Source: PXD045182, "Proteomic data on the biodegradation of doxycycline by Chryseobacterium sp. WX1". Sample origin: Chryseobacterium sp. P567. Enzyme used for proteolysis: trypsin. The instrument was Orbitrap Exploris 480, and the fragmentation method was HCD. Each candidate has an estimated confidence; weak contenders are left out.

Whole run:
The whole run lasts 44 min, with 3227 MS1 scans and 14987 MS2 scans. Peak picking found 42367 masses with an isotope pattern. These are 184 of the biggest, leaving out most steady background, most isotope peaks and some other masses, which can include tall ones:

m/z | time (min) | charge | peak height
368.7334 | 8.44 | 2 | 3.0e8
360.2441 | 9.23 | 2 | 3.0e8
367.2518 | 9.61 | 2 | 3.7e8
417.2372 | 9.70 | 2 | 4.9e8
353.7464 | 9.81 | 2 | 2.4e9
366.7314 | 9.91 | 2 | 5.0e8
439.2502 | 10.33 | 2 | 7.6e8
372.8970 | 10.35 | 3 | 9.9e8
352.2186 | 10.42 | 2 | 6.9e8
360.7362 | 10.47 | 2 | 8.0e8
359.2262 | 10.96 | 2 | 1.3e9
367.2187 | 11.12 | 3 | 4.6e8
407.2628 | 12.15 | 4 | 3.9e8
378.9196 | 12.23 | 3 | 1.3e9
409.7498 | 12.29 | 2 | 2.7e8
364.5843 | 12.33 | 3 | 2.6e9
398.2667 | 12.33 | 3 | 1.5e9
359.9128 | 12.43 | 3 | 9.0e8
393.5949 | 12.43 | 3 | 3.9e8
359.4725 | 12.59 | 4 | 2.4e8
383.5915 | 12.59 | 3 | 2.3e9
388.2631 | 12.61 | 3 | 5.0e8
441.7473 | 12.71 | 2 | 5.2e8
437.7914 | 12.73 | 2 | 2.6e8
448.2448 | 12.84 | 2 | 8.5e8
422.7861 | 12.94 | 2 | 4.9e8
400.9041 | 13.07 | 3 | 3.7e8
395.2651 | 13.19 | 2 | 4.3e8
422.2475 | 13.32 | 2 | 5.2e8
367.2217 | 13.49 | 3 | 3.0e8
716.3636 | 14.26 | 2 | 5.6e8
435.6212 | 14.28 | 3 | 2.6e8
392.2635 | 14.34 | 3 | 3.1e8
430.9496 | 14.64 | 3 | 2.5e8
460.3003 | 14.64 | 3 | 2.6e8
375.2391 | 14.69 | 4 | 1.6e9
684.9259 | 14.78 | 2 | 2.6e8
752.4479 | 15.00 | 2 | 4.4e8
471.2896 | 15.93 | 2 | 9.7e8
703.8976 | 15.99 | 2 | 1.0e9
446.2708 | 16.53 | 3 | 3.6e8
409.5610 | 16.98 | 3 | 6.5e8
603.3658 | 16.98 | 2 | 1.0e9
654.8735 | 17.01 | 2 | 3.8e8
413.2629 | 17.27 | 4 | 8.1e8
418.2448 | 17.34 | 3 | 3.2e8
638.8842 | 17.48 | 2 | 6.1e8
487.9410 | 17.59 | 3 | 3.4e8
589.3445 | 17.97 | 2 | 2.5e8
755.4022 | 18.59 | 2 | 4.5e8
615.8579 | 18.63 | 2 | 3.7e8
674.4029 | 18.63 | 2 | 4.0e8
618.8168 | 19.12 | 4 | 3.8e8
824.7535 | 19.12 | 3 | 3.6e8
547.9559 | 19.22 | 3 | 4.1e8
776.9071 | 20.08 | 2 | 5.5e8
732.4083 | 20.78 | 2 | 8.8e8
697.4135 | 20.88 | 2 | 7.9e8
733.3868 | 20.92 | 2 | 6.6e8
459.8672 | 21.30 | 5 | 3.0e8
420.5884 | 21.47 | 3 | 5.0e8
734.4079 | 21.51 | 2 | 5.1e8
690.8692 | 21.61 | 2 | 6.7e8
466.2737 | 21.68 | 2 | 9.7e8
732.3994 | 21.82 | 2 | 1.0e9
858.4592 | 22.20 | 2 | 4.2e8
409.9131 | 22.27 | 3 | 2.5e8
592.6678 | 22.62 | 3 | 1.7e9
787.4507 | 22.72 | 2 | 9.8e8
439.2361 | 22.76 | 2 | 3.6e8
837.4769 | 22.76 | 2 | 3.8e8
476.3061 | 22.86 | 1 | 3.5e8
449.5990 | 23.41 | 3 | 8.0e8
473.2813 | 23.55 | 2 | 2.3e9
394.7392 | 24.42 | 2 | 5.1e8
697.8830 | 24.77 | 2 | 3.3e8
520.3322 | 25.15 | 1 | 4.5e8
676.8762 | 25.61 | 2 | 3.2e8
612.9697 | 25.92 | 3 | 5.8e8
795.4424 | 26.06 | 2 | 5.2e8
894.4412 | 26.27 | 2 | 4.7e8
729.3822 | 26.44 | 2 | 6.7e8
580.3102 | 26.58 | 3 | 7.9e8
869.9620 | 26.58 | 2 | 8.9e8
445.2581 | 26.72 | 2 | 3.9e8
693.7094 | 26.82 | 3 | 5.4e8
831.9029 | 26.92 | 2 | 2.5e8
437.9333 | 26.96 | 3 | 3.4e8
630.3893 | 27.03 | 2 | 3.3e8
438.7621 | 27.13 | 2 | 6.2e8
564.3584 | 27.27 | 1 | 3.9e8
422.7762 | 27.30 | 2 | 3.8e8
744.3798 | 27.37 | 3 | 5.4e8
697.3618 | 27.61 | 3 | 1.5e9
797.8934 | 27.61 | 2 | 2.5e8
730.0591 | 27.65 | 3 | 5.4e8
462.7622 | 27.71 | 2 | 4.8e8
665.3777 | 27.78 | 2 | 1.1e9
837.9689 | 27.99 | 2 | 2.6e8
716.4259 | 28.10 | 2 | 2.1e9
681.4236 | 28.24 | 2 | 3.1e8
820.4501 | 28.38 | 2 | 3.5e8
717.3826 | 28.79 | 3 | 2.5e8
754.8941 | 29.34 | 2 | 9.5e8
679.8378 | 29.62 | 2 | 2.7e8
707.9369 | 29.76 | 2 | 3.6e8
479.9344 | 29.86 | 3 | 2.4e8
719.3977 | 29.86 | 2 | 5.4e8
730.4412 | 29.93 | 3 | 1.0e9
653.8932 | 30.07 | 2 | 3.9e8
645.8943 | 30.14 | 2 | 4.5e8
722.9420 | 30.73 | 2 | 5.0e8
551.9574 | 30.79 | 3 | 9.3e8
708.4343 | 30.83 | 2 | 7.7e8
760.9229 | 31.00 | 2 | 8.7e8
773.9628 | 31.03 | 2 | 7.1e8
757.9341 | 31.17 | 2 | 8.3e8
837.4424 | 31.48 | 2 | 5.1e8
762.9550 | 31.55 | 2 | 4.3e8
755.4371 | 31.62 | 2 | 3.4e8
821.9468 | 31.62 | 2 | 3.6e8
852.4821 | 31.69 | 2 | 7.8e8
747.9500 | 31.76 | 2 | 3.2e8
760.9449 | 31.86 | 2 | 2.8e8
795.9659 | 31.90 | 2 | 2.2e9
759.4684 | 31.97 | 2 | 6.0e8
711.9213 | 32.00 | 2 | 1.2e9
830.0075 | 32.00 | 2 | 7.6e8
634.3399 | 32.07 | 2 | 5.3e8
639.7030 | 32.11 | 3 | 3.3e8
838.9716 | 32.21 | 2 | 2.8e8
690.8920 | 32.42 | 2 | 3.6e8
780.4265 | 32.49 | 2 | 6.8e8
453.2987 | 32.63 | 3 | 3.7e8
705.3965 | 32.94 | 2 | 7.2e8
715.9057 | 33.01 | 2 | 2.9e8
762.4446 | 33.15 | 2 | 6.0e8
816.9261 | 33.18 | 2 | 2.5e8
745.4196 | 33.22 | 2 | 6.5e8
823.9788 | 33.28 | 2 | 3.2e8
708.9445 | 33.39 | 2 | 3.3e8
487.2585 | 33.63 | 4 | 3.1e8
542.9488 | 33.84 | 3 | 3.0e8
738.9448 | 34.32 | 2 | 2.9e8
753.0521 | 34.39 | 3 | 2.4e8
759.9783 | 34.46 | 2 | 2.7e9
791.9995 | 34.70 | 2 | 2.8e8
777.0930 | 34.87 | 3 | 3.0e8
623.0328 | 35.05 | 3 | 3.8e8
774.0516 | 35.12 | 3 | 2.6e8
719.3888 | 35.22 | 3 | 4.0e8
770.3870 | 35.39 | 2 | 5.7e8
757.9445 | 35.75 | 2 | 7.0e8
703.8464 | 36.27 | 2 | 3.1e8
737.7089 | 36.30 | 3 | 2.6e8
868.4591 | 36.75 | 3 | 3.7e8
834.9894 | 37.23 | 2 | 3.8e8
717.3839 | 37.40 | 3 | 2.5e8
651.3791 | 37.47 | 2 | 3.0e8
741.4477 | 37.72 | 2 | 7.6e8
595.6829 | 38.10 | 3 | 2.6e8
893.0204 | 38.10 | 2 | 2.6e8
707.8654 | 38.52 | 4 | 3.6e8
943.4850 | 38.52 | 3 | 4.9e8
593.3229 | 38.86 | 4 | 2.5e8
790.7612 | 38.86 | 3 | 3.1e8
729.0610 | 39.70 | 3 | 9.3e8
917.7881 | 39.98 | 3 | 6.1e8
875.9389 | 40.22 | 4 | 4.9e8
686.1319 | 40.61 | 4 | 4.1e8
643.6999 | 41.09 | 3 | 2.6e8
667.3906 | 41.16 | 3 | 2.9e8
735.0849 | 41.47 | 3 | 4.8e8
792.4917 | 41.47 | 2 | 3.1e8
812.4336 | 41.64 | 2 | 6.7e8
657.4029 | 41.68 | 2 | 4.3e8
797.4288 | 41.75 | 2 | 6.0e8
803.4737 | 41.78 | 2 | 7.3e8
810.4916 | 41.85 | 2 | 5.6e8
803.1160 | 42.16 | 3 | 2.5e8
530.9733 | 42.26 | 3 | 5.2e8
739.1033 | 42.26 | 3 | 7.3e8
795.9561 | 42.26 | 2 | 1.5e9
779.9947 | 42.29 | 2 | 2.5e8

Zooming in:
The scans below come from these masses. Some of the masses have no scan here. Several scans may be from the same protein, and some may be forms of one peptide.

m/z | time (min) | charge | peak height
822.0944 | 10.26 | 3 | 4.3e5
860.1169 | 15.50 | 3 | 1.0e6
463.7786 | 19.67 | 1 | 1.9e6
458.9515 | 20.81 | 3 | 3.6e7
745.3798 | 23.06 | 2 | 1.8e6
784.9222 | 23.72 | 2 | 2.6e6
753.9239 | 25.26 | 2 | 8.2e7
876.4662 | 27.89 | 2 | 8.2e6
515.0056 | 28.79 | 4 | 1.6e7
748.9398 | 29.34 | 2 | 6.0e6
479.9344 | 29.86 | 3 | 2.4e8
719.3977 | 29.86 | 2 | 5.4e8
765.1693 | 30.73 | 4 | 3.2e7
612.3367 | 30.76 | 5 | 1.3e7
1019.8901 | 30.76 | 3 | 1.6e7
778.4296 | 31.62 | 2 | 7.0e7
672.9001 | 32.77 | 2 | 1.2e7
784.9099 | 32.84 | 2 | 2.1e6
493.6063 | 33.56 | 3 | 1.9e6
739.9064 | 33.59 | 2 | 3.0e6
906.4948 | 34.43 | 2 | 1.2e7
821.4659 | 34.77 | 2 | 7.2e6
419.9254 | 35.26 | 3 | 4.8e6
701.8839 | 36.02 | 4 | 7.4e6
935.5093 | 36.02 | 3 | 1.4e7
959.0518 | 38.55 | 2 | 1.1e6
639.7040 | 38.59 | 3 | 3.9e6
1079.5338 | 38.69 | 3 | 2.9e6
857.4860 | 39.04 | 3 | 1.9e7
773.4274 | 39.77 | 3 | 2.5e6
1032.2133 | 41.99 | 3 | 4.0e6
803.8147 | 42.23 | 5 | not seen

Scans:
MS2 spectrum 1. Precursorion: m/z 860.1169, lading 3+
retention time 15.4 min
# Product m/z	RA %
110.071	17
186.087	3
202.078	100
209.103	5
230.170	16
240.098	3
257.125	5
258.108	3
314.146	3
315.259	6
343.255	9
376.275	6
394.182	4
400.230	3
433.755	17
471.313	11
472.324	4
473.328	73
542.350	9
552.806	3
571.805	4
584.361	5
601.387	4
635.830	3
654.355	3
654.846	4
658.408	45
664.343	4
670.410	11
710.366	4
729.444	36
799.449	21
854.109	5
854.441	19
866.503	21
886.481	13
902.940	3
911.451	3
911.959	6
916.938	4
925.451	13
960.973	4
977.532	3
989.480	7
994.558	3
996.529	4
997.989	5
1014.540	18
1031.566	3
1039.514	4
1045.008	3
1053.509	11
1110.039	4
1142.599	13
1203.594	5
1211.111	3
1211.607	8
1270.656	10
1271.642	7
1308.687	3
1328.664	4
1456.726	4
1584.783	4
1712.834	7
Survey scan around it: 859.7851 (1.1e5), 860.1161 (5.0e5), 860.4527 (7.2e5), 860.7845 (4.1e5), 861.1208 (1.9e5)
Plausible peptides:
- [TMT6plex]-LQAQESQQQGQ[Deamidated]QQHAGQPK[TMT6plex], 80%
- [TMT6plex]-LQAQESQQQGQQ[Deamidated]QHAGQPK[TMT6plex], 15%
The fragments leave the site open.
Protein: Type VI secretion system contractile sheath protein TssC (EU348_16560, A0A411DQQ7, Chryseobacterium indologenes)
Peak labels for the first candidate:
imm. H	110.07
internal-QG	186.09
internal-HA	209.10
cleaved tag	230.17
internal-QE-18	240.10
internal-QQ	257.13
internal-QE	258.11
internal-QQG	314.15
a1	315.26
b1	343.26
y1	376.28
internal-QQH	394.18
y6^2	433.76
b2	471.31
y2	473.33
b3	542.35
y3-17	584.36
y3	601.39
y10^2	654.85
y4	658.41
b4	670.41
y11-17^2	710.37
y5	729.44
b5	799.45
precursor-18^3	854.11
precursor-17^3	854.44
y6	866.50
b6	886.48
b14-17^2	916.94
b14^2	925.45
b15^2	960.97
y7-17	977.53
b16^2	989.48
y7	994.56
b7-18	996.53
b7	1014.54
b17^2	1053.51
y18-17^2	1110.04
b8	1142.60
b9	1270.66
y10	1308.69
b11	1456.73
b12	1584.78
b13	1712.83

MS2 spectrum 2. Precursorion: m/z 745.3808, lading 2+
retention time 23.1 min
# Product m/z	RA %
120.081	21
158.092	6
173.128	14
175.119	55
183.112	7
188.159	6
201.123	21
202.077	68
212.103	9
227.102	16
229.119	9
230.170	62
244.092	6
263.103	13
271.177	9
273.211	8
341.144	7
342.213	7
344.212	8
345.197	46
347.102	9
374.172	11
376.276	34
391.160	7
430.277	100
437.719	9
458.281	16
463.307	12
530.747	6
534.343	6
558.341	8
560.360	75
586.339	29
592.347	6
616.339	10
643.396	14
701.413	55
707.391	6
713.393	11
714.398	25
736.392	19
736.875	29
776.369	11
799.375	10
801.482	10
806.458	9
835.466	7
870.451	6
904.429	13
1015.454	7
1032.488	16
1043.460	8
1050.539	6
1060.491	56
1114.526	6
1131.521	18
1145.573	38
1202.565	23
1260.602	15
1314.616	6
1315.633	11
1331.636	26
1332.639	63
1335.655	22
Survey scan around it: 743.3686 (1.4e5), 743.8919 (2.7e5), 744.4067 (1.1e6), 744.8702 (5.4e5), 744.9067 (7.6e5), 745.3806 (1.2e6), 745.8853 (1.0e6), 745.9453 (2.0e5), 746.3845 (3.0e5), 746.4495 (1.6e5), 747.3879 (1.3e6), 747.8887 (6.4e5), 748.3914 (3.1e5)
Plausible peptides:
- [TMT6plex]-DLQQC[Carbamidomethyl]ADAAIR, 90%
Protein: DUF4846 domain-containing protein (AOB46_06890, A0A0N0ZWA8, Chryseobacterium indologenes)
Peak labels:
y1-17	158.09
y1	175.12
cleaved tag	230.17
y2-17	271.18
y3-17	342.21
b1	345.20
internal-C[Carbamidomethyl]AD	347.10
y4	430.28
b2	458.28
a3	558.34
b3	586.34
y6	616.34
b4	714.40
precursor-17^2	736.88
y7	776.37
y8	904.43
y9-17	1015.45
y9	1032.49
b7-17	1043.46
b7	1060.49
b8	1131.52
y10	1145.57
b9	1202.57

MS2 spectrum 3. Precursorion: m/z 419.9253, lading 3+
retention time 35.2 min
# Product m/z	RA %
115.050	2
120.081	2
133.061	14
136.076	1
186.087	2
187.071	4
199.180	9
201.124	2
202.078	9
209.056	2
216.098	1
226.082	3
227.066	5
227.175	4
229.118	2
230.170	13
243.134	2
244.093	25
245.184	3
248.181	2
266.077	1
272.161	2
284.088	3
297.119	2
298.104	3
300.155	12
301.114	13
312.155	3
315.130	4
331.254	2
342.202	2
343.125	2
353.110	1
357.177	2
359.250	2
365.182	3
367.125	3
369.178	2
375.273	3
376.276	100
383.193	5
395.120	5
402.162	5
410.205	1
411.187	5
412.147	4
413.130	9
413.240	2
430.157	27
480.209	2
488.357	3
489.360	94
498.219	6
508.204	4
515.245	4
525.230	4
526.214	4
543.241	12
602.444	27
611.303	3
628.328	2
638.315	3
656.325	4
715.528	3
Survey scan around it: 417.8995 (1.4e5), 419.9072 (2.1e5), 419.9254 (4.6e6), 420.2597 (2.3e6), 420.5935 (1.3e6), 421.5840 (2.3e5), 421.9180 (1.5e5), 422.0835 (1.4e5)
Plausible peptides:
- DQGEILLLK[TMT6plex], 99%
Protein: Translation initiation factor IF-3 (infC, A0A1Z3W0L9, Chryseobacterium indologenes)
Peak labels:
internal-QG	186.09
internal-GE	187.07
internal-IL-28	199.18
a2	216.10
b2-18	226.08
b2-17	227.07
internal-IL	227.18
cleaved tag	230.17
internal-EI	243.13
b2	244.09
y2^2	245.18
b3-17	284.09
internal-QGE-18	297.12
internal-GEI	300.16
b3	301.11
internal-QGE	315.13
y1-17	359.25
y1	376.28
a4	402.16
b4-18	412.15
b4-17	413.13
internal-GEIL	413.24
b4	430.16
y2	489.36
a5	515.25
b5-18	525.23
b5-17	526.21
b5	543.24
y3	602.44
a6	628.33
b6-18	638.32
b6	656.33
y4	715.53

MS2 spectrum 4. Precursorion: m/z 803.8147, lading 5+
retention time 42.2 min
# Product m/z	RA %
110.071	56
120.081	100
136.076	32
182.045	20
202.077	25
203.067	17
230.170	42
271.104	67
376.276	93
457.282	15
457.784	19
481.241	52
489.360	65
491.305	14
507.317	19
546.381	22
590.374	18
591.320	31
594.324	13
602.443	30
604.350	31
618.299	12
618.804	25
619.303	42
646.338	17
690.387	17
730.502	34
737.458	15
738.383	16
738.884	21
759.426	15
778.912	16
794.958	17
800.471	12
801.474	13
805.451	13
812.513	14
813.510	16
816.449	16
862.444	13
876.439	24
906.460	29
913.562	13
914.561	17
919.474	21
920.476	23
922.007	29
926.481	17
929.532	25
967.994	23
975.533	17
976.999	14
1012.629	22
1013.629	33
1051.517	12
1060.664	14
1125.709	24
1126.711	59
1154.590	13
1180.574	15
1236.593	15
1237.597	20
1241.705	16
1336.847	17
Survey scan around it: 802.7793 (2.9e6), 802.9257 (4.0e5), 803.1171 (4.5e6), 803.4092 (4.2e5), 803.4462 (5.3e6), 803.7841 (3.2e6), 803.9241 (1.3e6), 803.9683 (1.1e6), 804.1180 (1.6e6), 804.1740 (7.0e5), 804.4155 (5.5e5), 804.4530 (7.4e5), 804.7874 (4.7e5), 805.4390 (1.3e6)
Plausible peptides:
- [TMT6plex]-VMMVTDFANLDK[TMT6plex]PDDVVDLFHSANLTGGELHR, 60%
Protein: Type VI secretion system contractile sheath protein TssC (EU348_16560, A0A411DQQ7, Chryseobacterium indologenes), if the peptide is right
Peak labels:
imm. H	110.07
imm. F	120.08
cleaved tag	230.17
b3	591.32
b4	690.39
b6	906.46
y23^3	926.48
y11	1154.59

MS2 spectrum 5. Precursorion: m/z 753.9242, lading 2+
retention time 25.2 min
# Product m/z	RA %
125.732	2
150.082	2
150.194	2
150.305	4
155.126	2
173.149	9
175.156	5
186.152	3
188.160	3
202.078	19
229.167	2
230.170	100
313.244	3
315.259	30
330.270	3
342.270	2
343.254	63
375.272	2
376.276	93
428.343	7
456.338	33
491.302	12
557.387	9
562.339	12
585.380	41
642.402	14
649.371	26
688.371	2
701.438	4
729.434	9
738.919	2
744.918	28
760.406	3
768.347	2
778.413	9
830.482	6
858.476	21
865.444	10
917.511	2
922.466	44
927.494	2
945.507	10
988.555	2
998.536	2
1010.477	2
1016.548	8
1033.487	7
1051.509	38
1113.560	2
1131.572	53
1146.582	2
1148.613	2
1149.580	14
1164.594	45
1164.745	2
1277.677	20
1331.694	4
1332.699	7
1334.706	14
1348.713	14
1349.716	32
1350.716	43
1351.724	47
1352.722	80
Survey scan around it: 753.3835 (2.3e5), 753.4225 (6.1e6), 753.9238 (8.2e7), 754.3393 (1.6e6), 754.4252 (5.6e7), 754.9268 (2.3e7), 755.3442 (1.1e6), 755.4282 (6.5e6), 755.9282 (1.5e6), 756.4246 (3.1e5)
Plausible peptides:
- [TMT6plex]-LLEGSESADK[TMT6plex], 99%
Protein: Type VI secretion system contractile sheath protein TssC (EU348_16560, A0A411DQQ7, Chryseobacterium indologenes)
Peak labels:
cleaved tag	230.17
a1	315.26
b1	343.25
y1	376.28
a2	428.34
b2	456.34
y2	491.30
a3	557.39
y3	562.34
b3	585.38
b4	642.40
y4	649.37
a5	701.44
b5	729.43
precursor-18^2	744.92
y5-18	760.41
y5	778.41
a6	830.48
b6	858.48
y6	865.44
a7	917.51
y7	922.47
b7-18	927.49
b7	945.51
a8	988.56
b8-18	998.54
b8	1016.55
y8	1051.51
b9-18	1113.56
b9	1131.57
y9-18	1146.58
y9	1164.59

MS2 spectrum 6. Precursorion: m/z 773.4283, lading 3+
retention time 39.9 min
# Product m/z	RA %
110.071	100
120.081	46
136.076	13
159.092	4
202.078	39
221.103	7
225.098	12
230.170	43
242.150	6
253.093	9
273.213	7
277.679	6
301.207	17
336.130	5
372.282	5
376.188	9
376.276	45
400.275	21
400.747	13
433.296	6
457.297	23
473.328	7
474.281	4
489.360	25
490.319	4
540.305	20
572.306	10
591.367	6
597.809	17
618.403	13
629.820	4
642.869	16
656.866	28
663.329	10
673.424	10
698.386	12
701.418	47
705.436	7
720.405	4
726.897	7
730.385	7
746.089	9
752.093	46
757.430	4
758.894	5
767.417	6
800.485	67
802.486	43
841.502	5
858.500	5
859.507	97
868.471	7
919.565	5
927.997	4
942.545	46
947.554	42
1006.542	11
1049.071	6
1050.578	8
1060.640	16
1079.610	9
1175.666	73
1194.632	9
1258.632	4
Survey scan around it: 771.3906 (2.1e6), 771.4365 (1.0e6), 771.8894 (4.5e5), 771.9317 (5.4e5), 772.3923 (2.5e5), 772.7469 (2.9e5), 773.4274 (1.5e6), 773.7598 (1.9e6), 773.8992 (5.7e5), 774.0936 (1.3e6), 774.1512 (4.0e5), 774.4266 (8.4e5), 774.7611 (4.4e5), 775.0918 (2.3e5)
Plausible peptides:
- [TMT6plex]-AVGPFVFIDHM[Oxidation]GPSELK[TMT6plex], 99%
Protein: Pirin family protein (EG352_20040, A0AAD1DWT9, Chryseobacterium indologenes)
Peak labels:
imm. H	110.07
imm. F	120.08
internal-DH-28	225.10
cleaved tag	230.17
internal-DH	253.09
a1	273.21
b1	301.21
a2	372.28
internal-FID	376.19
y1	376.28
b2	400.28
b3	457.30
y2	489.36
y8-64^2	540.31
y8^2	572.31
y3	618.40
y9^2	629.82
b10^2	656.87
a5	673.42
b5	701.42
y4	705.44
b11^2	730.39
precursor-64^3	752.09
b12^2	758.89
precursor-18^3	767.42
b6	800.49
y5	802.49
y6-18	841.50
y6	859.51
a7	919.57
y7-64	942.55
b7	947.55
y7	1006.54
b8	1060.64
y8-64	1079.61
b9	1175.67
y9-64	1194.63
y9	1258.63

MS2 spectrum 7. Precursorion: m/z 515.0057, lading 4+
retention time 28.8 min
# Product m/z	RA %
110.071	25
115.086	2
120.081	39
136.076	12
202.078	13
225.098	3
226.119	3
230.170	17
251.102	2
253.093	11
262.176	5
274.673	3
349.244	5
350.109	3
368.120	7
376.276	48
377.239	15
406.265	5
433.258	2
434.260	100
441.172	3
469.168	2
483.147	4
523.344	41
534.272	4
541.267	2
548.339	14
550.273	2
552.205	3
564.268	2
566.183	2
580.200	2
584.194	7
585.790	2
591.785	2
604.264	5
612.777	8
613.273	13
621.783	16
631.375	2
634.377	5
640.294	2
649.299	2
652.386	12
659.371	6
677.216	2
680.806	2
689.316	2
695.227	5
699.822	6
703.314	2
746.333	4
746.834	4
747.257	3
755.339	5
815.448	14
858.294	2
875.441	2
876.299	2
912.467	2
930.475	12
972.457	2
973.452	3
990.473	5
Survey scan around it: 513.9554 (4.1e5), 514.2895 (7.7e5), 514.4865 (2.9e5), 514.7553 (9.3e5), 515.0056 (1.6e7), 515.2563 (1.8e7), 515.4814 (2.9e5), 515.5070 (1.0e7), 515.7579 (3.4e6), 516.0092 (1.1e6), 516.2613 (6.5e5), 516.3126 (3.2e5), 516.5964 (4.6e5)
Plausible peptides:
- [TMT6plex]-FGPQTDDHDYEFK[TMT6plex], 99%
Protein: Translation initiation factor IF-3 (infC, A0A1Z3W0L9, Chryseobacterium indologenes)
Peak labels:
imm. H	110.07
imm. F	120.08
imm. Y	136.08
internal-DH-28	225.10
internal-PQ	226.12
cleaved tag	230.17
internal-DH	253.09
y2^2	262.18
a1	349.24
internal-DDH	368.12
y1	376.28
b1	377.24
a2	406.27
b2	434.26
internal-TDDH	469.17
internal-DDHD	483.15
y2	523.34
y6^2	534.27
b8^2	564.27
y7^2	591.79
b9-18^2	612.78
b9-17^2	613.27
b9^2	621.78
a4	631.38
y3-18	634.38
y8-18^2	640.29
y8^2	649.30
y3	652.39
b4	659.37
y9^2	699.82
b10^2	703.31
y10-17^2	755.34
y4	815.45
b6	875.44
y5-18	912.47
y5	930.48
b7-18	972.46
b7-17	973.45
b7	990.47

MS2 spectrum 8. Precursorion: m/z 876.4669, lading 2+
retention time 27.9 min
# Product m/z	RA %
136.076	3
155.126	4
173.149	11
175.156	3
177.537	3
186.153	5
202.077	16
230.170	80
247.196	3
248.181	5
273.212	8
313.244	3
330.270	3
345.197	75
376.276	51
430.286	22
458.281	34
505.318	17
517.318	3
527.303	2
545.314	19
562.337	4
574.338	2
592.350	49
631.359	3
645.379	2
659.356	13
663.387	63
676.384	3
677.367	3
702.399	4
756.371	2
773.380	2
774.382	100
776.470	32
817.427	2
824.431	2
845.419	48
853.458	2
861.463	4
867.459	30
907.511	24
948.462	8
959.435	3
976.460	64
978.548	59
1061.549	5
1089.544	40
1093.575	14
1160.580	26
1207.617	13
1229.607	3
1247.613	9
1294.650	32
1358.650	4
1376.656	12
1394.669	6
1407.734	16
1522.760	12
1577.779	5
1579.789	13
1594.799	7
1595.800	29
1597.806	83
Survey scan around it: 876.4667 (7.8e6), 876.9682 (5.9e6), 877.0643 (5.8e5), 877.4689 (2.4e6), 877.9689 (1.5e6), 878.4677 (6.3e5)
Plausible peptides:
- [TMT6plex]-DISNDAMIASEK[TMT6plex], 99%
Protein: Cysteine--tRNA ligase (cysS, A0A411DND7, Chryseobacterium indologenes)
Peak labels:
cleaved tag	230.17
b1	345.20
y1	376.28
a2	430.29
b2	458.28
y2	505.32
a3	517.32
b3-18	527.30
b3	545.31
y3-18	574.34
y3	592.35
a4	631.36
y4-18	645.38
b4	659.36
y4	663.39
b5-18	756.37
b5	774.38
y5	776.47
a6	817.43
b6	845.42
precursor-18^2	867.46
y6	907.51
a7	948.46
b7-17	959.44
b7	976.46
y7	978.55
a8	1061.55
b8	1089.54
y8	1093.58
b9	1160.58
y9	1207.62
b10-18	1229.61
b10	1247.61
y10	1294.65
b11-18	1358.65
b11	1376.66
y11	1407.73

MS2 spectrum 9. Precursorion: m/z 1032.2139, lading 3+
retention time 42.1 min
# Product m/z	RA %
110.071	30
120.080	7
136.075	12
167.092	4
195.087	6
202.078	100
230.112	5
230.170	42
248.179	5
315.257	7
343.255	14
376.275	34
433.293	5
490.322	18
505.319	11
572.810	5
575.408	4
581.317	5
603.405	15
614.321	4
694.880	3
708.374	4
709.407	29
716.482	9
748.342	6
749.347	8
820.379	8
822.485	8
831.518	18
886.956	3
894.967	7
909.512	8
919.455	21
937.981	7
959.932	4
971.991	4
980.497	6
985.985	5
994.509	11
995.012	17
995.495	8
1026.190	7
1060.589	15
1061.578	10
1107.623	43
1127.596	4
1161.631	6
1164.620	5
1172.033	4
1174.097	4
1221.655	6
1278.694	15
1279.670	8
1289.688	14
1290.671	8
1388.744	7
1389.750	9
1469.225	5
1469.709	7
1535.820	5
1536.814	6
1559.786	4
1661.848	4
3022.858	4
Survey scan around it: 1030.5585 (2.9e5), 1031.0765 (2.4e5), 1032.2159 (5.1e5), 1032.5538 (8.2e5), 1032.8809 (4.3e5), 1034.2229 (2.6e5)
Plausible peptides:
- [TMT6plex]-LFILDNDTQVFSGHGNPTSIGFEK[TMT6plex], 99%
Protein: MBL fold metallo-hydrolase (EU348_06010, A0A411DK82, Chryseobacterium indologenes)
Peak labels:
imm. H	110.07
imm. F	120.08
internal-GH-28	167.09
internal-GH	195.09
internal-TQ	230.11
cleaved tag	230.17
a1	315.26
b1	343.26
y1	376.28
b2	490.32
y2	505.32
a3	575.41
b3	603.41
y11^2	708.37
y4	709.41
b4	716.48
y5	822.49
b5	831.52
y15-17^2	894.97
y6	909.51
b16-17^2	985.99
b16^2	994.51
b16^2 13C	995.01
precursor-18^3	1026.19
b7	1060.59
y8	1107.62
b8	1161.63
y9	1221.66
y10	1278.69
b9	1289.69
b10	1388.74
b10 13C	1389.75
b11	1535.82
b11 13C	1536.81
y13	1559.79
b13-18	1661.85

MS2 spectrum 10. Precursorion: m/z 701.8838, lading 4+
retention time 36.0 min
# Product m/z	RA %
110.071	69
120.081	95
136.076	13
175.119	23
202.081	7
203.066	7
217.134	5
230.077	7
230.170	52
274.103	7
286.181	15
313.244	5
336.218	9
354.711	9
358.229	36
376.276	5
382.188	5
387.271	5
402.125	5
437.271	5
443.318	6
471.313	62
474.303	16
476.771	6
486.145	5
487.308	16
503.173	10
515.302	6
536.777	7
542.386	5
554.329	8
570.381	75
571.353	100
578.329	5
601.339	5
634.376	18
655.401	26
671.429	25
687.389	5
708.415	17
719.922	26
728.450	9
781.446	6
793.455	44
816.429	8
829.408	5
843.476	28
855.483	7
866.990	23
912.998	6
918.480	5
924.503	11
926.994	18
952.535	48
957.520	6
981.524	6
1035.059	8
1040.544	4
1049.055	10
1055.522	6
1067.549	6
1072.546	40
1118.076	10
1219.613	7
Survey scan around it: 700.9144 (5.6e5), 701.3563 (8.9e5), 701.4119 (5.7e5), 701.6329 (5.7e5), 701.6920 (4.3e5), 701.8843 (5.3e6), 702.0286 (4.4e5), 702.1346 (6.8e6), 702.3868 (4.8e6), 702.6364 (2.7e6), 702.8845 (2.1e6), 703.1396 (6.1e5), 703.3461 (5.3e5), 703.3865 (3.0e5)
Plausible peptides:
- [TMT6plex]-QLVTGDNDFFEK[TMT6plex]PFHPSIVR, 99%
Protein: Cysteine--tRNA ligase (cysS, A0A411DND7, Chryseobacterium indologenes)
Peak labels:
imm. H	110.07
imm. F	120.08
y1	175.12
internal-DN-28	202.08
internal-DN	230.08
cleaved tag	230.17
internal-TGD	274.10
y5^2	286.18
y6^2	354.71
b1	358.23
internal-PFH	382.19
y3	387.27
internal-GDND	402.13
y9^3	437.27
a2	443.32
b2	471.31
y4	474.30
y8^2	476.77
internal-EK[TMT6plex]	487.31
a3	542.39
y5-17	554.33
b3	570.38
y5	571.35
y12^3	578.33
internal-FEK[TMT6plex]	634.38
y9^2	655.40
b4	671.43
y6	708.42
y10^2	719.92
b5	728.45
internal-FFEK[TMT6plex]	781.45
y11^2	793.46
y19^3	816.43
b6	843.48
y7	855.48
y12^2	866.99
b12-17^2	918.48
y13^2	924.50
b12^2	926.99
y8	952.54
b7	957.52
y14^2	981.52
b14-17^2	1040.54
b14^2	1049.06
b8-17	1055.52
y16^2	1067.55
b8	1072.55
y17^2	1118.08
b9	1219.61

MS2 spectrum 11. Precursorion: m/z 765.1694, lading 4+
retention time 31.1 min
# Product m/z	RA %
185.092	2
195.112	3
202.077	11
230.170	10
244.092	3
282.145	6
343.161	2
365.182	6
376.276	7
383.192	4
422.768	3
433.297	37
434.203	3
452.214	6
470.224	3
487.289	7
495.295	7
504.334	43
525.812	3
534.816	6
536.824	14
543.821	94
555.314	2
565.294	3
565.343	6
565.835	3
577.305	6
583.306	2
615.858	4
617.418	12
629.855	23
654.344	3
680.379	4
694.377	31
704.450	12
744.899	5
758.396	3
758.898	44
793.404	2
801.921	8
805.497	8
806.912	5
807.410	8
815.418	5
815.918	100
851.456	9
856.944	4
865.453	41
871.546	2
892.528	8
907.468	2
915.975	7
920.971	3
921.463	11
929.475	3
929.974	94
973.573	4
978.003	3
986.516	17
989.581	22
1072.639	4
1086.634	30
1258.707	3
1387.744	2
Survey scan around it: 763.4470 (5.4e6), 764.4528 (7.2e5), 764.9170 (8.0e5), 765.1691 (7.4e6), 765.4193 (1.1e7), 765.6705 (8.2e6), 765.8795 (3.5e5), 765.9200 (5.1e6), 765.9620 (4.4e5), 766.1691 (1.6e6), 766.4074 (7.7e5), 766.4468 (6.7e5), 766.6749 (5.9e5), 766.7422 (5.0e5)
Plausible peptides:
- [TMT6plex]-GK[TMT6plex]AEEVGEEENVELPPSTSLAGK[TMT6plex], 99%
Protein: Type VI secretion system contractile sheath protein TssC (EU348_16560, A0A411DQQ7, Chryseobacterium indologenes)
Peak labels:
internal-PS	185.09
internal-PP	195.11
cleaved tag	230.17
internal-EN	244.09
internal-PPS	282.15
internal-ENV	343.16
y1	376.28
internal-PPST	383.19
b4^2	422.77
y2	433.30
internal-PPSTS	470.22
b5^2	487.29
y8^2	495.30
y3	504.33
y9-18^2	534.82
b6^2	536.82
y9^2	543.82
internal-PPSTSL	583.31
y4	617.42
b8^2	629.86
b9^2	694.38
y5	704.45
b10^2	758.90
y6	805.50
b11-18^2	806.91
b11-17^2	807.41
b11^2	815.92
b12-17^2	856.94
b12^2	865.45
y7	892.53
b13-18^2	920.97
b13-17^2	921.46
b13^2	929.97
b5	973.57
b14-17^2	978.00
b14^2	986.52
y8	989.58
b6	1072.64
y9	1086.63
b8	1258.71
b9	1387.74

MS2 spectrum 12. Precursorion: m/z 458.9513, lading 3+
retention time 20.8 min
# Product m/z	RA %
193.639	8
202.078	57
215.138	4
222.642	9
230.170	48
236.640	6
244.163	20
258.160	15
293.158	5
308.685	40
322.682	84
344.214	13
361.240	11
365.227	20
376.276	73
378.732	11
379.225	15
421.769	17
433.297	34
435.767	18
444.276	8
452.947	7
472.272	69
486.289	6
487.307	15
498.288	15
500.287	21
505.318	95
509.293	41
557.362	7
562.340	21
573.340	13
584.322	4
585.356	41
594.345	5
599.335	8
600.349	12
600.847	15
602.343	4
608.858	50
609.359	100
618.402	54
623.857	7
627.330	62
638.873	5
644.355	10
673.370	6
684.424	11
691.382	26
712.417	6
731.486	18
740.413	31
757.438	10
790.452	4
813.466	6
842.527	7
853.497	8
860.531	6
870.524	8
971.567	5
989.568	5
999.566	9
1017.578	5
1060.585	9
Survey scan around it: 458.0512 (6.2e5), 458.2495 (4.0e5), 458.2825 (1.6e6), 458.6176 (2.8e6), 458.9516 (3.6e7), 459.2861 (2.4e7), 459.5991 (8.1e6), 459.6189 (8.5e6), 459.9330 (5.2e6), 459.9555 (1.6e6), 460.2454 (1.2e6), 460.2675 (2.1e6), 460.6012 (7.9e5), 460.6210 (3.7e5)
Plausible peptides:
- [TMT6plex]-REEILEK[TMT6plex], 99%
Protein: Phosphate regulon transcriptional regulatory protein PhoB (AOB46_20710, A0A0N0ZUJ8, Chryseobacterium indologenes)
Peak labels:
b1^2	193.64
cleaved tag	230.17
b2^2	258.16
b3^2	322.68
y1	376.28
b4^2	379.23
b5^2	435.77
precursor-18^3	452.95
y2-18	487.31
b2-17	498.29
b6^2	500.29
y2	505.32
y3	618.40
b3-17	627.33
b3	644.36
y4	731.49
b4-17	740.41
b4	757.44
a5	842.53
b5-17	853.50
y5	860.53
b5	870.52
y6-18	971.57
y6	989.57
b6	999.57

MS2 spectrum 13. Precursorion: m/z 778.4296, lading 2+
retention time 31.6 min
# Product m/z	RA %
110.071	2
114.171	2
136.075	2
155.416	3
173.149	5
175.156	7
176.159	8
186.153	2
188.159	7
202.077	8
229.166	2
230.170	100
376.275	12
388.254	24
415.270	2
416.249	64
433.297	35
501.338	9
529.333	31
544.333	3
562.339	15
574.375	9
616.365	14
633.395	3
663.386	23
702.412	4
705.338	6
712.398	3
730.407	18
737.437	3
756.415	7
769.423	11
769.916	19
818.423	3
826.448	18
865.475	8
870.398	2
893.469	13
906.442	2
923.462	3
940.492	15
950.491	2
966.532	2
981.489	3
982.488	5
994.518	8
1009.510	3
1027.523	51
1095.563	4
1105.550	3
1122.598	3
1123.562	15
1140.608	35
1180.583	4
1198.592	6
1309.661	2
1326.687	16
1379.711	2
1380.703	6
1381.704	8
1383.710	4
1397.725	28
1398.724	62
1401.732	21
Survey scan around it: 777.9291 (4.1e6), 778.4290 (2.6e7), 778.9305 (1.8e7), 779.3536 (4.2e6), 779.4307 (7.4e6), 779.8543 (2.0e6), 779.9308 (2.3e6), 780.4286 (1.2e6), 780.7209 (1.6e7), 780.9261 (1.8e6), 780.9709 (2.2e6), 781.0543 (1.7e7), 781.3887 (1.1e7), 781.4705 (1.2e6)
Plausible peptides:
- [TMT6plex]-WISNYTEGK[TMT6plex], 99%
Protein: Deoxynucleoside kinase (EG352_06320, A0A1Z3W270, Chryseobacterium indologenes)
Peak labels:
imm. Y	136.08
cleaved tag	230.17
y1	376.28
a1	388.25
b1	416.25
y2	433.30
a2	501.34
b2	529.33
y3-18	544.33
y3	562.34
b3	616.37
y4	663.39
a4	702.41
b4-18	712.40
b4	730.41
precursor-18^2	769.42
precursor-17^2	769.92
y5	826.45
a5	865.48
b5	893.47
y6-17	923.46
y6	940.49
b6	994.52
y7-18	1009.51
y7	1027.52
a7	1095.56
b7-18	1105.55
y8-18	1122.60
b7	1123.56
y8	1140.61
b8	1180.58

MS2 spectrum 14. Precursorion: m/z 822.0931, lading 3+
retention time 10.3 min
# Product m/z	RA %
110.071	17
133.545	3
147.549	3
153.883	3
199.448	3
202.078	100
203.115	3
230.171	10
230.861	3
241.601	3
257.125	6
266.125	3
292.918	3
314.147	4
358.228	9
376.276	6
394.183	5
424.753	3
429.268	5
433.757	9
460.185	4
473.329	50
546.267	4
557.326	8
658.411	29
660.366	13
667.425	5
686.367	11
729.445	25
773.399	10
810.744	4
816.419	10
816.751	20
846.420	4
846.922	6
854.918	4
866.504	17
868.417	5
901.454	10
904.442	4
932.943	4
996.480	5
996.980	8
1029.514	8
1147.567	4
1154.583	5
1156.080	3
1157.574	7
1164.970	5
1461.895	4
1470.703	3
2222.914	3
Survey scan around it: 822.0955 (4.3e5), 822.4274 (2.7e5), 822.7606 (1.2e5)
Plausible peptides:
- [TMT6plex]-QAQESQQQGQQQHAGQPK[TMT6plex], 99%
Protein: Type VI secretion system contractile sheath protein TssC (EU348_16560, A0A411DQQ7, Chryseobacterium indologenes)
Peak labels:
imm. H	110.07
cleaved tag	230.17
internal-QQ	257.13
internal-QH	266.13
internal-QQG	314.15
b1	358.23
y1	376.28
internal-QQH	394.18
b2	429.27
y6^2	433.76
y2	473.33
b3	557.33
y4	658.41
b4	686.37
y5	729.45
b5	773.40
precursor-17^3	816.42
precursor-17^3 13C	816.75
y6	866.50
b13^2	868.42
b6	901.45
b16^2	996.48
b16^2 13C	996.98
b7	1029.51
b8	1157.57
b11	1470.70

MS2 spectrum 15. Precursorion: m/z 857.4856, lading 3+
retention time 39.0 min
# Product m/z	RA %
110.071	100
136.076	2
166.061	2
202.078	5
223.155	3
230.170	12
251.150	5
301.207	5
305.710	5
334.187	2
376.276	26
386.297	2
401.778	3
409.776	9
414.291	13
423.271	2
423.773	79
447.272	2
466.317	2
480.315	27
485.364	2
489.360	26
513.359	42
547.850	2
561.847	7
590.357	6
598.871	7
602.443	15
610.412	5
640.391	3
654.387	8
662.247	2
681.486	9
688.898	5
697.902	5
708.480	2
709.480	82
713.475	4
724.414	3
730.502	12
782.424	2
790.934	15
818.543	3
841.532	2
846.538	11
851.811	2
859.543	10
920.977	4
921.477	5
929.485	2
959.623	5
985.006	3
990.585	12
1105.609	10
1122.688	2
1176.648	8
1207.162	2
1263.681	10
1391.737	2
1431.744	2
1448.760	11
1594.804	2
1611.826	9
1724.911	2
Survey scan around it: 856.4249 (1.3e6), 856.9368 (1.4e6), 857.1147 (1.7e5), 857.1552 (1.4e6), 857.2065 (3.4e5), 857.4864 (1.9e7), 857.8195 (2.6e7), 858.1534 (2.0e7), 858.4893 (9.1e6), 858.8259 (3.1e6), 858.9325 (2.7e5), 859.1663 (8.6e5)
Plausible peptides:
- [TMT6plex]-AIVPVHLYGQSADMEQILK[TMT6plex], 99%
Protein: DegT/DnrJ/EryC1/StrS family aminotransferase (EU348_05090, A0A411DJP9, Chryseobacterium indologenes)
Peak labels:
imm. H	110.07
imm. Y	136.08
internal-HL-28	223.16
cleaved tag	230.17
internal-HL	251.15
b1	301.21
internal-PVH	334.19
y1	376.28
a2	386.30
b2	414.29
b6^2	423.77
internal-PVHL	447.27
b7^2	480.32
a3	485.36
y2	489.36
b3	513.36
b8^2	561.85
b9^2	590.36
y3	602.44
b4	610.41
b10^2	654.39
a5	681.49
b11-18^2	688.90
b11^2	697.90
b5	709.48
y4-17	713.48
b12-18^2	724.41
y4	730.50
b13-17^2	782.42
b13^2	790.93
a6	818.54
y5-18	841.53
b6	846.54
precursor-17^3	851.81
y5	859.54
b15^2	920.98
b15^2 13C	921.48
b7	959.62
b16^2	985.01
y6	990.59
y7	1105.61
b8	1122.69
y8	1176.65
y9	1263.68
y10	1391.74
y11-17	1431.74
y11	1448.76
y12-17	1594.80
y12	1611.83
y13	1724.91

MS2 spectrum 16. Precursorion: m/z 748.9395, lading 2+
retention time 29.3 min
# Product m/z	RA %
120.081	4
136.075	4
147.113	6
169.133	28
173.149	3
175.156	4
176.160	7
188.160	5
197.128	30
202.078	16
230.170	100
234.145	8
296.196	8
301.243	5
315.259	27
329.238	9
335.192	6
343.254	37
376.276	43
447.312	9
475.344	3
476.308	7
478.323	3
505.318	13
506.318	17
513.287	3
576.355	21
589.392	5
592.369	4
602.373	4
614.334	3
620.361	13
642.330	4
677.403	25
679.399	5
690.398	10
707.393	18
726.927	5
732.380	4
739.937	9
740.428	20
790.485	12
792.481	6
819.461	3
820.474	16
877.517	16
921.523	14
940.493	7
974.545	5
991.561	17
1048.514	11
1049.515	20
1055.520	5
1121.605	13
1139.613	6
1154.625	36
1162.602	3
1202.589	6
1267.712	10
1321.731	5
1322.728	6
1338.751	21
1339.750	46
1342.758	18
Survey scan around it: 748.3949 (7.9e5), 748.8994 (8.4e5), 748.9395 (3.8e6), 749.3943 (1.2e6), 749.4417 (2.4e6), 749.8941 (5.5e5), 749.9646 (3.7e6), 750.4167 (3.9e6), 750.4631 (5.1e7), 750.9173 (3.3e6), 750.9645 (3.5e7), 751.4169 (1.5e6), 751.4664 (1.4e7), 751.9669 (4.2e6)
Plausible peptides:
- [TMT6plex]-IYNSLTAEK[TMT6plex], 50%
- [TMT6plex]-LYNSLTAEK[TMT6plex], 50%
Leucine and isoleucine cannot be told apart here.
Protein: Cysteine--tRNA ligase (cysS, A0A411DND7, Chryseobacterium indologenes)
Peak labels for the first candidate:
imm. Y	136.08
cleaved tag	230.17
a1	315.26
b1	343.25
y1	376.28
a2	478.32
y2	505.32
b2	506.32
y3	576.36
a3	592.37
b3	620.36
y4	677.40
a4	679.40
b4	707.39
precursor-18^2	739.94
precursor-17^2	740.43
y5	790.49
a5	792.48
b5	820.47
y6	877.52
b6	921.52
b7-18	974.55
y7	991.56
b8	1121.61
y8	1154.63

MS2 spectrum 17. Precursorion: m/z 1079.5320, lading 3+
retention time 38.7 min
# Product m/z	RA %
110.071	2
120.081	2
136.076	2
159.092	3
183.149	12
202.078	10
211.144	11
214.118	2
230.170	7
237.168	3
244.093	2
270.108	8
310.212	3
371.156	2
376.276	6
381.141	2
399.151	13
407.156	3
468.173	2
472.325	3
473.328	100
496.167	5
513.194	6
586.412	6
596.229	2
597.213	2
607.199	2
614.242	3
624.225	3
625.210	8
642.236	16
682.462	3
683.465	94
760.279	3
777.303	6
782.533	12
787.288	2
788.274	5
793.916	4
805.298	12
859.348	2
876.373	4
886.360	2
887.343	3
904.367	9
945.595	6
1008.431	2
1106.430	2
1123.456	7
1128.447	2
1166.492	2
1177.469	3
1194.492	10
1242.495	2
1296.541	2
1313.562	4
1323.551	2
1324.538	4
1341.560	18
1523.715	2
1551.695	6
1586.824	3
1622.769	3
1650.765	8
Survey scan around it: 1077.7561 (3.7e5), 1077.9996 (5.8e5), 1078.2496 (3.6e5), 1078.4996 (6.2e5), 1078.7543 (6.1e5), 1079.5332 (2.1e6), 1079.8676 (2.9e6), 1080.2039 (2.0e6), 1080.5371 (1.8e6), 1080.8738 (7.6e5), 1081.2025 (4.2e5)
Plausible peptides:
- VNWNDQNHDAFPLVPGDDQEYVPLPK[TMT6plex], 99%
Protein: Pirin family protein (EG352_20040, A0AAD1DWT9, Chryseobacterium indologenes)
Peak labels:
imm. H	110.07
imm. F	120.08
imm. Y	136.08
imm. W	159.09
internal-PL-28	183.15
internal-PL	211.14
b2	214.12
cleaved tag	230.17
y2^2	237.17
internal-DQ	244.09
internal-PGD	270.11
internal-PLV	310.21
y1	376.28
y2	473.33
internal-PGDDQ	513.19
y3	586.41
internal-PGDDQE	642.24
y4	683.47
y5	782.53
y12^2	793.92
y6	945.60
b8	1008.43
b9-17	1106.43
b9	1123.46
a10	1166.49
b10-17	1177.47
b10	1194.49
a11	1313.56
b11-18	1323.55
b11-17	1324.54
b11	1341.56
b13	1551.70
y12	1586.82
a14	1622.77
b14	1650.77

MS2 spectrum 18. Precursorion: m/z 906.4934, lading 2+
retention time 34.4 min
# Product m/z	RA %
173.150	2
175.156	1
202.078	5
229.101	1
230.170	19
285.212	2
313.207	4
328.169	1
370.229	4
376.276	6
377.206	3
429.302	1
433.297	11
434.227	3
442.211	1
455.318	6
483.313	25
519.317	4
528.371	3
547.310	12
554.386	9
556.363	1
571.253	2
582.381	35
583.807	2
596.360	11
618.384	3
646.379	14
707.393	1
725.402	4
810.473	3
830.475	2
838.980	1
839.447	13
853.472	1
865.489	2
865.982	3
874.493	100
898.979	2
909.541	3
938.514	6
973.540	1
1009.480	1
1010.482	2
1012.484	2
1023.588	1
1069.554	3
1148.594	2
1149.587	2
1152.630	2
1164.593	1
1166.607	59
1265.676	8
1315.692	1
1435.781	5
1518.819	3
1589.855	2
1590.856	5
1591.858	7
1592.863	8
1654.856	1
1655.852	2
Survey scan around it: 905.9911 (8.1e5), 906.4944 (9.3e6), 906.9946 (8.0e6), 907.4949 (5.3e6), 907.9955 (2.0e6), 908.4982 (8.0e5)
Plausible peptides:
- [TMT6plex]-M[Oxidation]GLVPMVNEYGK[TMT6plex], 99%
Protein: Type VI secretion system contractile sheath protein TssC (EU348_16560, A0A411DQQ7, Chryseobacterium indologenes)
Peak labels:
cleaved tag	230.17
internal-VPM	328.17
b2-64	370.23
y1	376.28
b1	377.21
y2	433.30
b2	434.23
internal-PMVN	442.21
b3-64	483.31
a3	519.32
b3	547.31
internal-PMVNE	571.25
b4-64	582.38
y8^2	583.81
y3	596.36
a4	618.38
b4	646.38
y4-18	707.39
y4	725.40
b6-64	810.47
y5	839.45
precursor-64^2	874.49
b7-64	909.54
y6	938.51
b7	973.54
b8-64	1023.59
y7	1069.55
y8-18	1148.59
y8-17	1149.59
b9-64	1152.63
y8	1166.61
y9	1265.68
b10-64	1315.69
y11	1435.78

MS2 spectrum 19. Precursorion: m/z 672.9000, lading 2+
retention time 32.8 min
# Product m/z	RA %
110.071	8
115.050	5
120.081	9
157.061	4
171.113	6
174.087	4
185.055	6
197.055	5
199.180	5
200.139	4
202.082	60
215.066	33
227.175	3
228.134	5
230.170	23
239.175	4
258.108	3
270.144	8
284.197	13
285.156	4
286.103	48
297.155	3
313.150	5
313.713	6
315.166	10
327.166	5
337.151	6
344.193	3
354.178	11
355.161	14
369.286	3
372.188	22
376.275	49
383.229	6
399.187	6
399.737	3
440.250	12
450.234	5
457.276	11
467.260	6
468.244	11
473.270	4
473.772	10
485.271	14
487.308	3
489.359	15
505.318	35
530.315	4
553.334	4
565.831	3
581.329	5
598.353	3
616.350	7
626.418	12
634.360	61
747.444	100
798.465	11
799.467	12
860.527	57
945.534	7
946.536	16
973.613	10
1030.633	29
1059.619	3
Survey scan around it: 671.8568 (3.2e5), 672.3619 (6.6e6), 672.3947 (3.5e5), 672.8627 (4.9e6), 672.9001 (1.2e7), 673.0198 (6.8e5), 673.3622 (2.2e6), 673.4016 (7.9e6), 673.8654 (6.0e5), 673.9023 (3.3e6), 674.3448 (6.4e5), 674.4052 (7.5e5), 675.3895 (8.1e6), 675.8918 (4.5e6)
Plausible peptides:
- SNIGLIIEEK[TMT6plex], 99%
Protein: Pirin family protein (EG352_20040, A0AAD1DWT9, Chryseobacterium indologenes)
Peak labels:
internal-IG	171.11
a2	174.09
b2-17	185.06
internal-LI-28	199.18
internal-NI-28	200.14
b2	202.08
internal-LI	227.18
internal-NI	228.13
cleaved tag	230.17
internal-IGL	284.20
internal-NIG	285.16
b3-18	297.16
b3	315.17
a4	344.19
b4-18	354.18
b4-17	355.16
b4	372.19
y1	376.28
a5	457.28
b5-18	467.26
b5-17	468.24
b5	485.27
y6^2	487.31
y2	505.32
b6-17	581.33
b6	598.35
y3-18	616.35
y3	634.36
y4	747.44
y5	860.53
y6	973.61
y7	1030.63

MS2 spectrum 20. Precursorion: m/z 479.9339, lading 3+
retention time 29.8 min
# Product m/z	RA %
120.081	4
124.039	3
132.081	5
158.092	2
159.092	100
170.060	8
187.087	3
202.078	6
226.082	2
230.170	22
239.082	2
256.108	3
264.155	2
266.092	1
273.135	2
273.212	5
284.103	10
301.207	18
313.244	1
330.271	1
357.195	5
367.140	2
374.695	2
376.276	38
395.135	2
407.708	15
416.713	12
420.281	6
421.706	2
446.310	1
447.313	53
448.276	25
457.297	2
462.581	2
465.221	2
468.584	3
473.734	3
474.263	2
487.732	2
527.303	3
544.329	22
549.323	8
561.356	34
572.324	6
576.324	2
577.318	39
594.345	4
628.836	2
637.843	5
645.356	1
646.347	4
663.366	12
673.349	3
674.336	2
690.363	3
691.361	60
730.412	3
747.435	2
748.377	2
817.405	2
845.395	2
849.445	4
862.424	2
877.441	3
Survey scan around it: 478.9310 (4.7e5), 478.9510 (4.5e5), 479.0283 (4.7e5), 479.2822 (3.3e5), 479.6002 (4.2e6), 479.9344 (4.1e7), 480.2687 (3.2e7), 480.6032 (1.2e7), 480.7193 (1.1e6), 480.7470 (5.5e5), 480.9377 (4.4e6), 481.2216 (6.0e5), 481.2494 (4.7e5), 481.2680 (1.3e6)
Plausible peptides:
- [TMT6plex]-AFENWNAK[TMT6plex], 99%
Protein: Type VI secretion system contractile sheath protein TssC (EU348_16560, A0A411DQQ7, Chryseobacterium indologenes)
Peak labels:
imm. F	120.08
imm. W	159.09
cleaved tag	230.17
a1	273.21
b1	301.21
y1	376.28
a2	420.28
y2	447.31
b2	448.28
precursor-17^3	474.26
y3-17	544.33
a3	549.32
y3	561.36
b3	577.32
a4	663.37
b4-18	673.35
b4-17	674.34
b4	691.36
y4-17	730.41
y4	747.44
a5	849.45
b5	877.44

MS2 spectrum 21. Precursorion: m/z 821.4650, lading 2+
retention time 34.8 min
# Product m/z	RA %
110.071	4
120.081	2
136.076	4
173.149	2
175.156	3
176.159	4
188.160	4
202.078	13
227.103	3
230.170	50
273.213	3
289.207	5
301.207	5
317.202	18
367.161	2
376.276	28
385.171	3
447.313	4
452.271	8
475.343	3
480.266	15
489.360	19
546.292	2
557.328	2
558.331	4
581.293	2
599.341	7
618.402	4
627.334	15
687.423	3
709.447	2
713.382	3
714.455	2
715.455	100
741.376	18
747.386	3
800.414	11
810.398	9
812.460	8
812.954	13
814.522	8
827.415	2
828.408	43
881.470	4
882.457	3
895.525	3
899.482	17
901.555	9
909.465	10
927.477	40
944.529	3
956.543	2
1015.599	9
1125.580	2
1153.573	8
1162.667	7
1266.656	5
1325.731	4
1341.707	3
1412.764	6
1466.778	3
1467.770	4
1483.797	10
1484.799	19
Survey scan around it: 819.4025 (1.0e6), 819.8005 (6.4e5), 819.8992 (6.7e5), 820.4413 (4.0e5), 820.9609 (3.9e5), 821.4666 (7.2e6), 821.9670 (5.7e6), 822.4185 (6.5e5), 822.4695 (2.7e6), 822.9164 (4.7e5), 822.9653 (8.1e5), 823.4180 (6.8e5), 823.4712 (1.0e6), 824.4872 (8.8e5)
Plausible peptides:
- [TMT6plex]-SYFNSVPELK[TMT6plex], 99%
Protein: T9SS type A sorting domain-containing protein (EU348_15290, A0A411DQ80, Chryseobacterium indologenes)
Peak labels:
imm. F	120.08
imm. Y	136.08
internal-PE	227.10
cleaved tag	230.17
a1	289.21
b1	317.20
y1	376.28
a2	452.27
b2	480.27
y2	489.36
a3	599.34
y3	618.40
b3	627.33
a4	713.38
y4	715.46
b4	741.38
a5	800.41
b5-18	810.40
precursor-18^2	812.46
precursor-17^2	812.95
y5	814.52
b5	828.41
a6	899.48
y6	901.56
b6-18	909.47
b6	927.48
y7	1015.60
a8	1125.58
b8	1153.57
y8	1162.67
b9	1266.66
y9	1325.73

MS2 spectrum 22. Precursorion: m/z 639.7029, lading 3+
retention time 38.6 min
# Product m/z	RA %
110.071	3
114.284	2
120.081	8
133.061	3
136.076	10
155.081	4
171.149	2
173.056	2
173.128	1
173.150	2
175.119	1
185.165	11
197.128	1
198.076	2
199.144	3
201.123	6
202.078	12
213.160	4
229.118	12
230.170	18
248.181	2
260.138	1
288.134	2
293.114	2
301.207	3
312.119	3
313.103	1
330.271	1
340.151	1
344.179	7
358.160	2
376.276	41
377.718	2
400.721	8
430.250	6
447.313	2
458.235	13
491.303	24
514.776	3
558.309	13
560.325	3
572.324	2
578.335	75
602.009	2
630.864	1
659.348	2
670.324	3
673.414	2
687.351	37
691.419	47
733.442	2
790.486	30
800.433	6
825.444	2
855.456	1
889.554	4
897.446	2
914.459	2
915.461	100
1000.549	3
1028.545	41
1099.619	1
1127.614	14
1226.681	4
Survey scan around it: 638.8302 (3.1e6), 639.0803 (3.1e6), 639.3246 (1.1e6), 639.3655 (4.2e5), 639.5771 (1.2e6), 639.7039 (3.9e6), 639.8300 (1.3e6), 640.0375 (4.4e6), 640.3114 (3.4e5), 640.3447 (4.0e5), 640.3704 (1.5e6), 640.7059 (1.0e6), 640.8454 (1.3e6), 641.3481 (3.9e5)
Plausible peptides:
- [TMT6plex]-AEQELDLVVISDK[TMT6plex], 99%
Protein: Translation initiation factor IF-3 (infC, A0A1Z3W0L9, Chryseobacterium indologenes)
Peak labels:
internal-VV-28	171.15
internal-IS-28	173.13
internal-LV-28	185.17
internal-VV	199.14
internal-IS	201.12
internal-LV	213.16
internal-LD	229.12
cleaved tag	230.17
b1	301.21
internal-ELD-18	340.15
internal-ELD	358.16
y1	376.28
b2	430.25
y2	491.30
b3	558.31
y3-18	560.33
y3	578.34
b4-17	670.32
y4-18	673.41
b4	687.35
y4	691.42
y5	790.49
b5	800.43
y6	889.55
b6-18	897.45
b6	915.46
a7	1000.55
b7	1028.55
a8	1099.62
b8	1127.61
b9	1226.68

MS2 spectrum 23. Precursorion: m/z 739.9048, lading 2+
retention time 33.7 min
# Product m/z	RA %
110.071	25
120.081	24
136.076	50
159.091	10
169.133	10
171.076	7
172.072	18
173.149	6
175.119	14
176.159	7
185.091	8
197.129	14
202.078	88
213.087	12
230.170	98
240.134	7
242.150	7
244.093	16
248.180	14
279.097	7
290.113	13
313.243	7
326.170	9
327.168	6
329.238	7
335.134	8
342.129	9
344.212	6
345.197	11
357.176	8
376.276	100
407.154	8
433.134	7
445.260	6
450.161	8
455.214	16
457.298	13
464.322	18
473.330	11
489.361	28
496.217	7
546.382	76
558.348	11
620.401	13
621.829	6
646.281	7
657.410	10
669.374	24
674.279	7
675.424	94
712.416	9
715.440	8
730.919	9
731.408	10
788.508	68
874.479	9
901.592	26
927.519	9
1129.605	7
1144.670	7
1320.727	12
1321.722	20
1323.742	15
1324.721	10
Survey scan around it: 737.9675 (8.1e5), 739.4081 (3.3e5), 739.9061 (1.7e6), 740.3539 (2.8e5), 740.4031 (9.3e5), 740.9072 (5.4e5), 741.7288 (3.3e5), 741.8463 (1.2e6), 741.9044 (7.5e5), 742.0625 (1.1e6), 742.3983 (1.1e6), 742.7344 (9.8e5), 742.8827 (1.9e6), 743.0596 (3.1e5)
Plausible peptides:
- GNYDQLIEGIK[TMT6plex], 99%
Protein: MBL fold metallo-hydrolase (EU348_06010, A0A411DK82, Chryseobacterium indologenes)
Peak labels:
imm. Y	136.08
b2	172.07
cleaved tag	230.17
internal-QL	242.15
internal-DQ	244.09
internal-YD	279.10
b3	335.13
internal-DQL	357.18
y1	376.28
internal-YDQ	407.15
b4-17	433.13
b4	450.16
y2	489.36
y3	546.38
y4-18	657.41
b6-17	674.28
y4	675.42
y5	788.51
y6	901.59
y8	1144.67

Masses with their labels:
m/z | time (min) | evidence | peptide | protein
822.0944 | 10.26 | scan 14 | [TMT6plex]-QAQESQQQGQQQHAGQPK[TMT6plex] | Type VI secretion system contractile sheath protein TssC (A0A411DQQ7)
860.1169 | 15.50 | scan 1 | [TMT6plex]-LQAQESQQQGQ[Deamidated]QQHAGQPK[TMT6plex] (site uncertain) | Type VI secretion system contractile sheath protein TssC (A0A411DQQ7)
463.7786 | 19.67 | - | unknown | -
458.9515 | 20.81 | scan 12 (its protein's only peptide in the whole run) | [TMT6plex]-REEILEK[TMT6plex] | Phosphate regulon transcriptional regulatory protein PhoB (A0A0N0ZUJ8) (rests on one peptide)
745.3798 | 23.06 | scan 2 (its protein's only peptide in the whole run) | [TMT6plex]-DLQQC[Carbamidomethyl]ADAAIR | DUF4846 domain-containing protein (A0A0N0ZWA8) (rests on one peptide)
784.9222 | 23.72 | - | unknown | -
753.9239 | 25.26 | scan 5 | [TMT6plex]-LLEGSESADK[TMT6plex] | Type VI secretion system contractile sheath protein TssC (A0A411DQQ7)
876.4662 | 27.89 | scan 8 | [TMT6plex]-DISNDAMIASEK[TMT6plex] | cysS
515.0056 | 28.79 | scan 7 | [TMT6plex]-FGPQTDDHDYEFK[TMT6plex] | infC
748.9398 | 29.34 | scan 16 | [TMT6plex]-IYNSLTAEK[TMT6plex] (I or L uncertain) | cysS
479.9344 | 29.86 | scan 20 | [TMT6plex]-AFENWNAK[TMT6plex] | Type VI secretion system contractile sheath protein TssC (A0A411DQQ7)
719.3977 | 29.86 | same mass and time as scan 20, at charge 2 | [TMT6plex]-AFENWNAK[TMT6plex] | Type VI secretion system contractile sheath protein TssC (A0A411DQQ7)
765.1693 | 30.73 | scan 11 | [TMT6plex]-GK[TMT6plex]AEEVGEEENVELPPSTSLAGK[TMT6plex] | Type VI secretion system contractile sheath protein TssC (A0A411DQQ7)
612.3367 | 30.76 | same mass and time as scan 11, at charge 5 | [TMT6plex]-GK[TMT6plex]AEEVGEEENVELPPSTSLAGK[TMT6plex] | Type VI secretion system contractile sheath protein TssC (A0A411DQQ7)
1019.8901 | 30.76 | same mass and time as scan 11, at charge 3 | [TMT6plex]-GK[TMT6plex]AEEVGEEENVELPPSTSLAGK[TMT6plex] | Type VI secretion system contractile sheath protein TssC (A0A411DQQ7)
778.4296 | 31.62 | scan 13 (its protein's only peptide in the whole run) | [TMT6plex]-WISNYTEGK[TMT6plex] | Deoxynucleoside kinase (A0A1Z3W270) (rests on one peptide)
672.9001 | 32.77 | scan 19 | SNIGLIIEEK[TMT6plex] | Pirin family protein (A0AAD1DWT9)
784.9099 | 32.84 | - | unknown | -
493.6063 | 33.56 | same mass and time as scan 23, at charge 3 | GNYDQLIEGIK[TMT6plex] | MBL fold metallo-hydrolase (A0A411DK82)
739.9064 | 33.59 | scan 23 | GNYDQLIEGIK[TMT6plex] | MBL fold metallo-hydrolase (A0A411DK82)
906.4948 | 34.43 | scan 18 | [TMT6plex]-M[Oxidation]GLVPMVNEYGK[TMT6plex] | Type VI secretion system contractile sheath protein TssC (A0A411DQQ7)
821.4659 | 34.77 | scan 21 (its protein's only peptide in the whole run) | [TMT6plex]-SYFNSVPELK[TMT6plex] | T9SS type A sorting domain-containing protein (A0A411DQ80) (rests on one peptide)
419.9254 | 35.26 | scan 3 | DQGEILLLK[TMT6plex] | infC
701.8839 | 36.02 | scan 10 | [TMT6plex]-QLVTGDNDFFEK[TMT6plex]PFHPSIVR | cysS
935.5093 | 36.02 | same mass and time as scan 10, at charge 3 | [TMT6plex]-QLVTGDNDFFEK[TMT6plex]PFHPSIVR | cysS
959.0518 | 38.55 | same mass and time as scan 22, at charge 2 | [TMT6plex]-AEQELDLVVISDK[TMT6plex] | infC
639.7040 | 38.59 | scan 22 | [TMT6plex]-AEQELDLVVISDK[TMT6plex] | infC
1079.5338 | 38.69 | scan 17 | VNWNDQNHDAFPLVPGDDQEYVPLPK[TMT6plex] | Pirin family protein (A0AAD1DWT9)
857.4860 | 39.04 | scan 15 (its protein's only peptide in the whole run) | [TMT6plex]-AIVPVHLYGQSADMEQILK[TMT6plex] | DegT/DnrJ/EryC1/StrS family aminotransferase (A0A411DJP9) (rests on one peptide)
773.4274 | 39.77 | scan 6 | [TMT6plex]-AVGPFVFIDHM[Oxidation]GPSELK[TMT6plex] | Pirin family protein (A0AAD1DWT9)
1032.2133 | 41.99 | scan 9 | [TMT6plex]-LFILDNDTQVFSGHGNPTSIGFEK[TMT6plex] | MBL fold metallo-hydrolase (A0A411DK82)
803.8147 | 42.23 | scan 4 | [TMT6plex]-VMMVTDFANLDK[TMT6plex]PDDVVDLFHSANLTGGELHR (uncertain) | Type VI secretion system contractile sheath protein TssC (A0A411DQQ7), if the peptide is right

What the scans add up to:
- Scans 1, 5, 11, 14, 18 and 20: 6 peptides of Type VI secretion system contractile sheath protein TssC (EU348_16560, A0A411DQQ7, Chryseobacterium indologenes). These scans cover residues 5-23, 83-92, 255-277, 316-327 and 368-375 of its 453 residues. Scan 4 may belong here too.
- Scans 3, 7 and 22: 3 peptides of Translation initiation factor IF-3 (infC, A0A1Z3W0L9, Chryseobacterium indologenes). These scans cover residues 53-65, 104-116 and 145-153 of its 186 residues.
- Scans 6, 17 and 19: 3 peptides of Pirin family protein (EG352_20040, A0AAD1DWT9, Chryseobacterium indologenes). These scans cover residues 2-11, 31-47 and 268-293 of its 299 residues.
- Scans 8, 10 and 16: 3 peptides of Cysteine--tRNA ligase (cysS, A0A411DND7, Chryseobacterium indologenes). These scans cover residues 5-13, 295-314 and 327-338 of its 488 residues.
- Scans 9 and 23: 2 peptides of MBL fold metallo-hydrolase (EU348_06010, A0A411DK82, Chryseobacterium indologenes). These scans cover residues 169-179 and 182-205 of its 212 residues.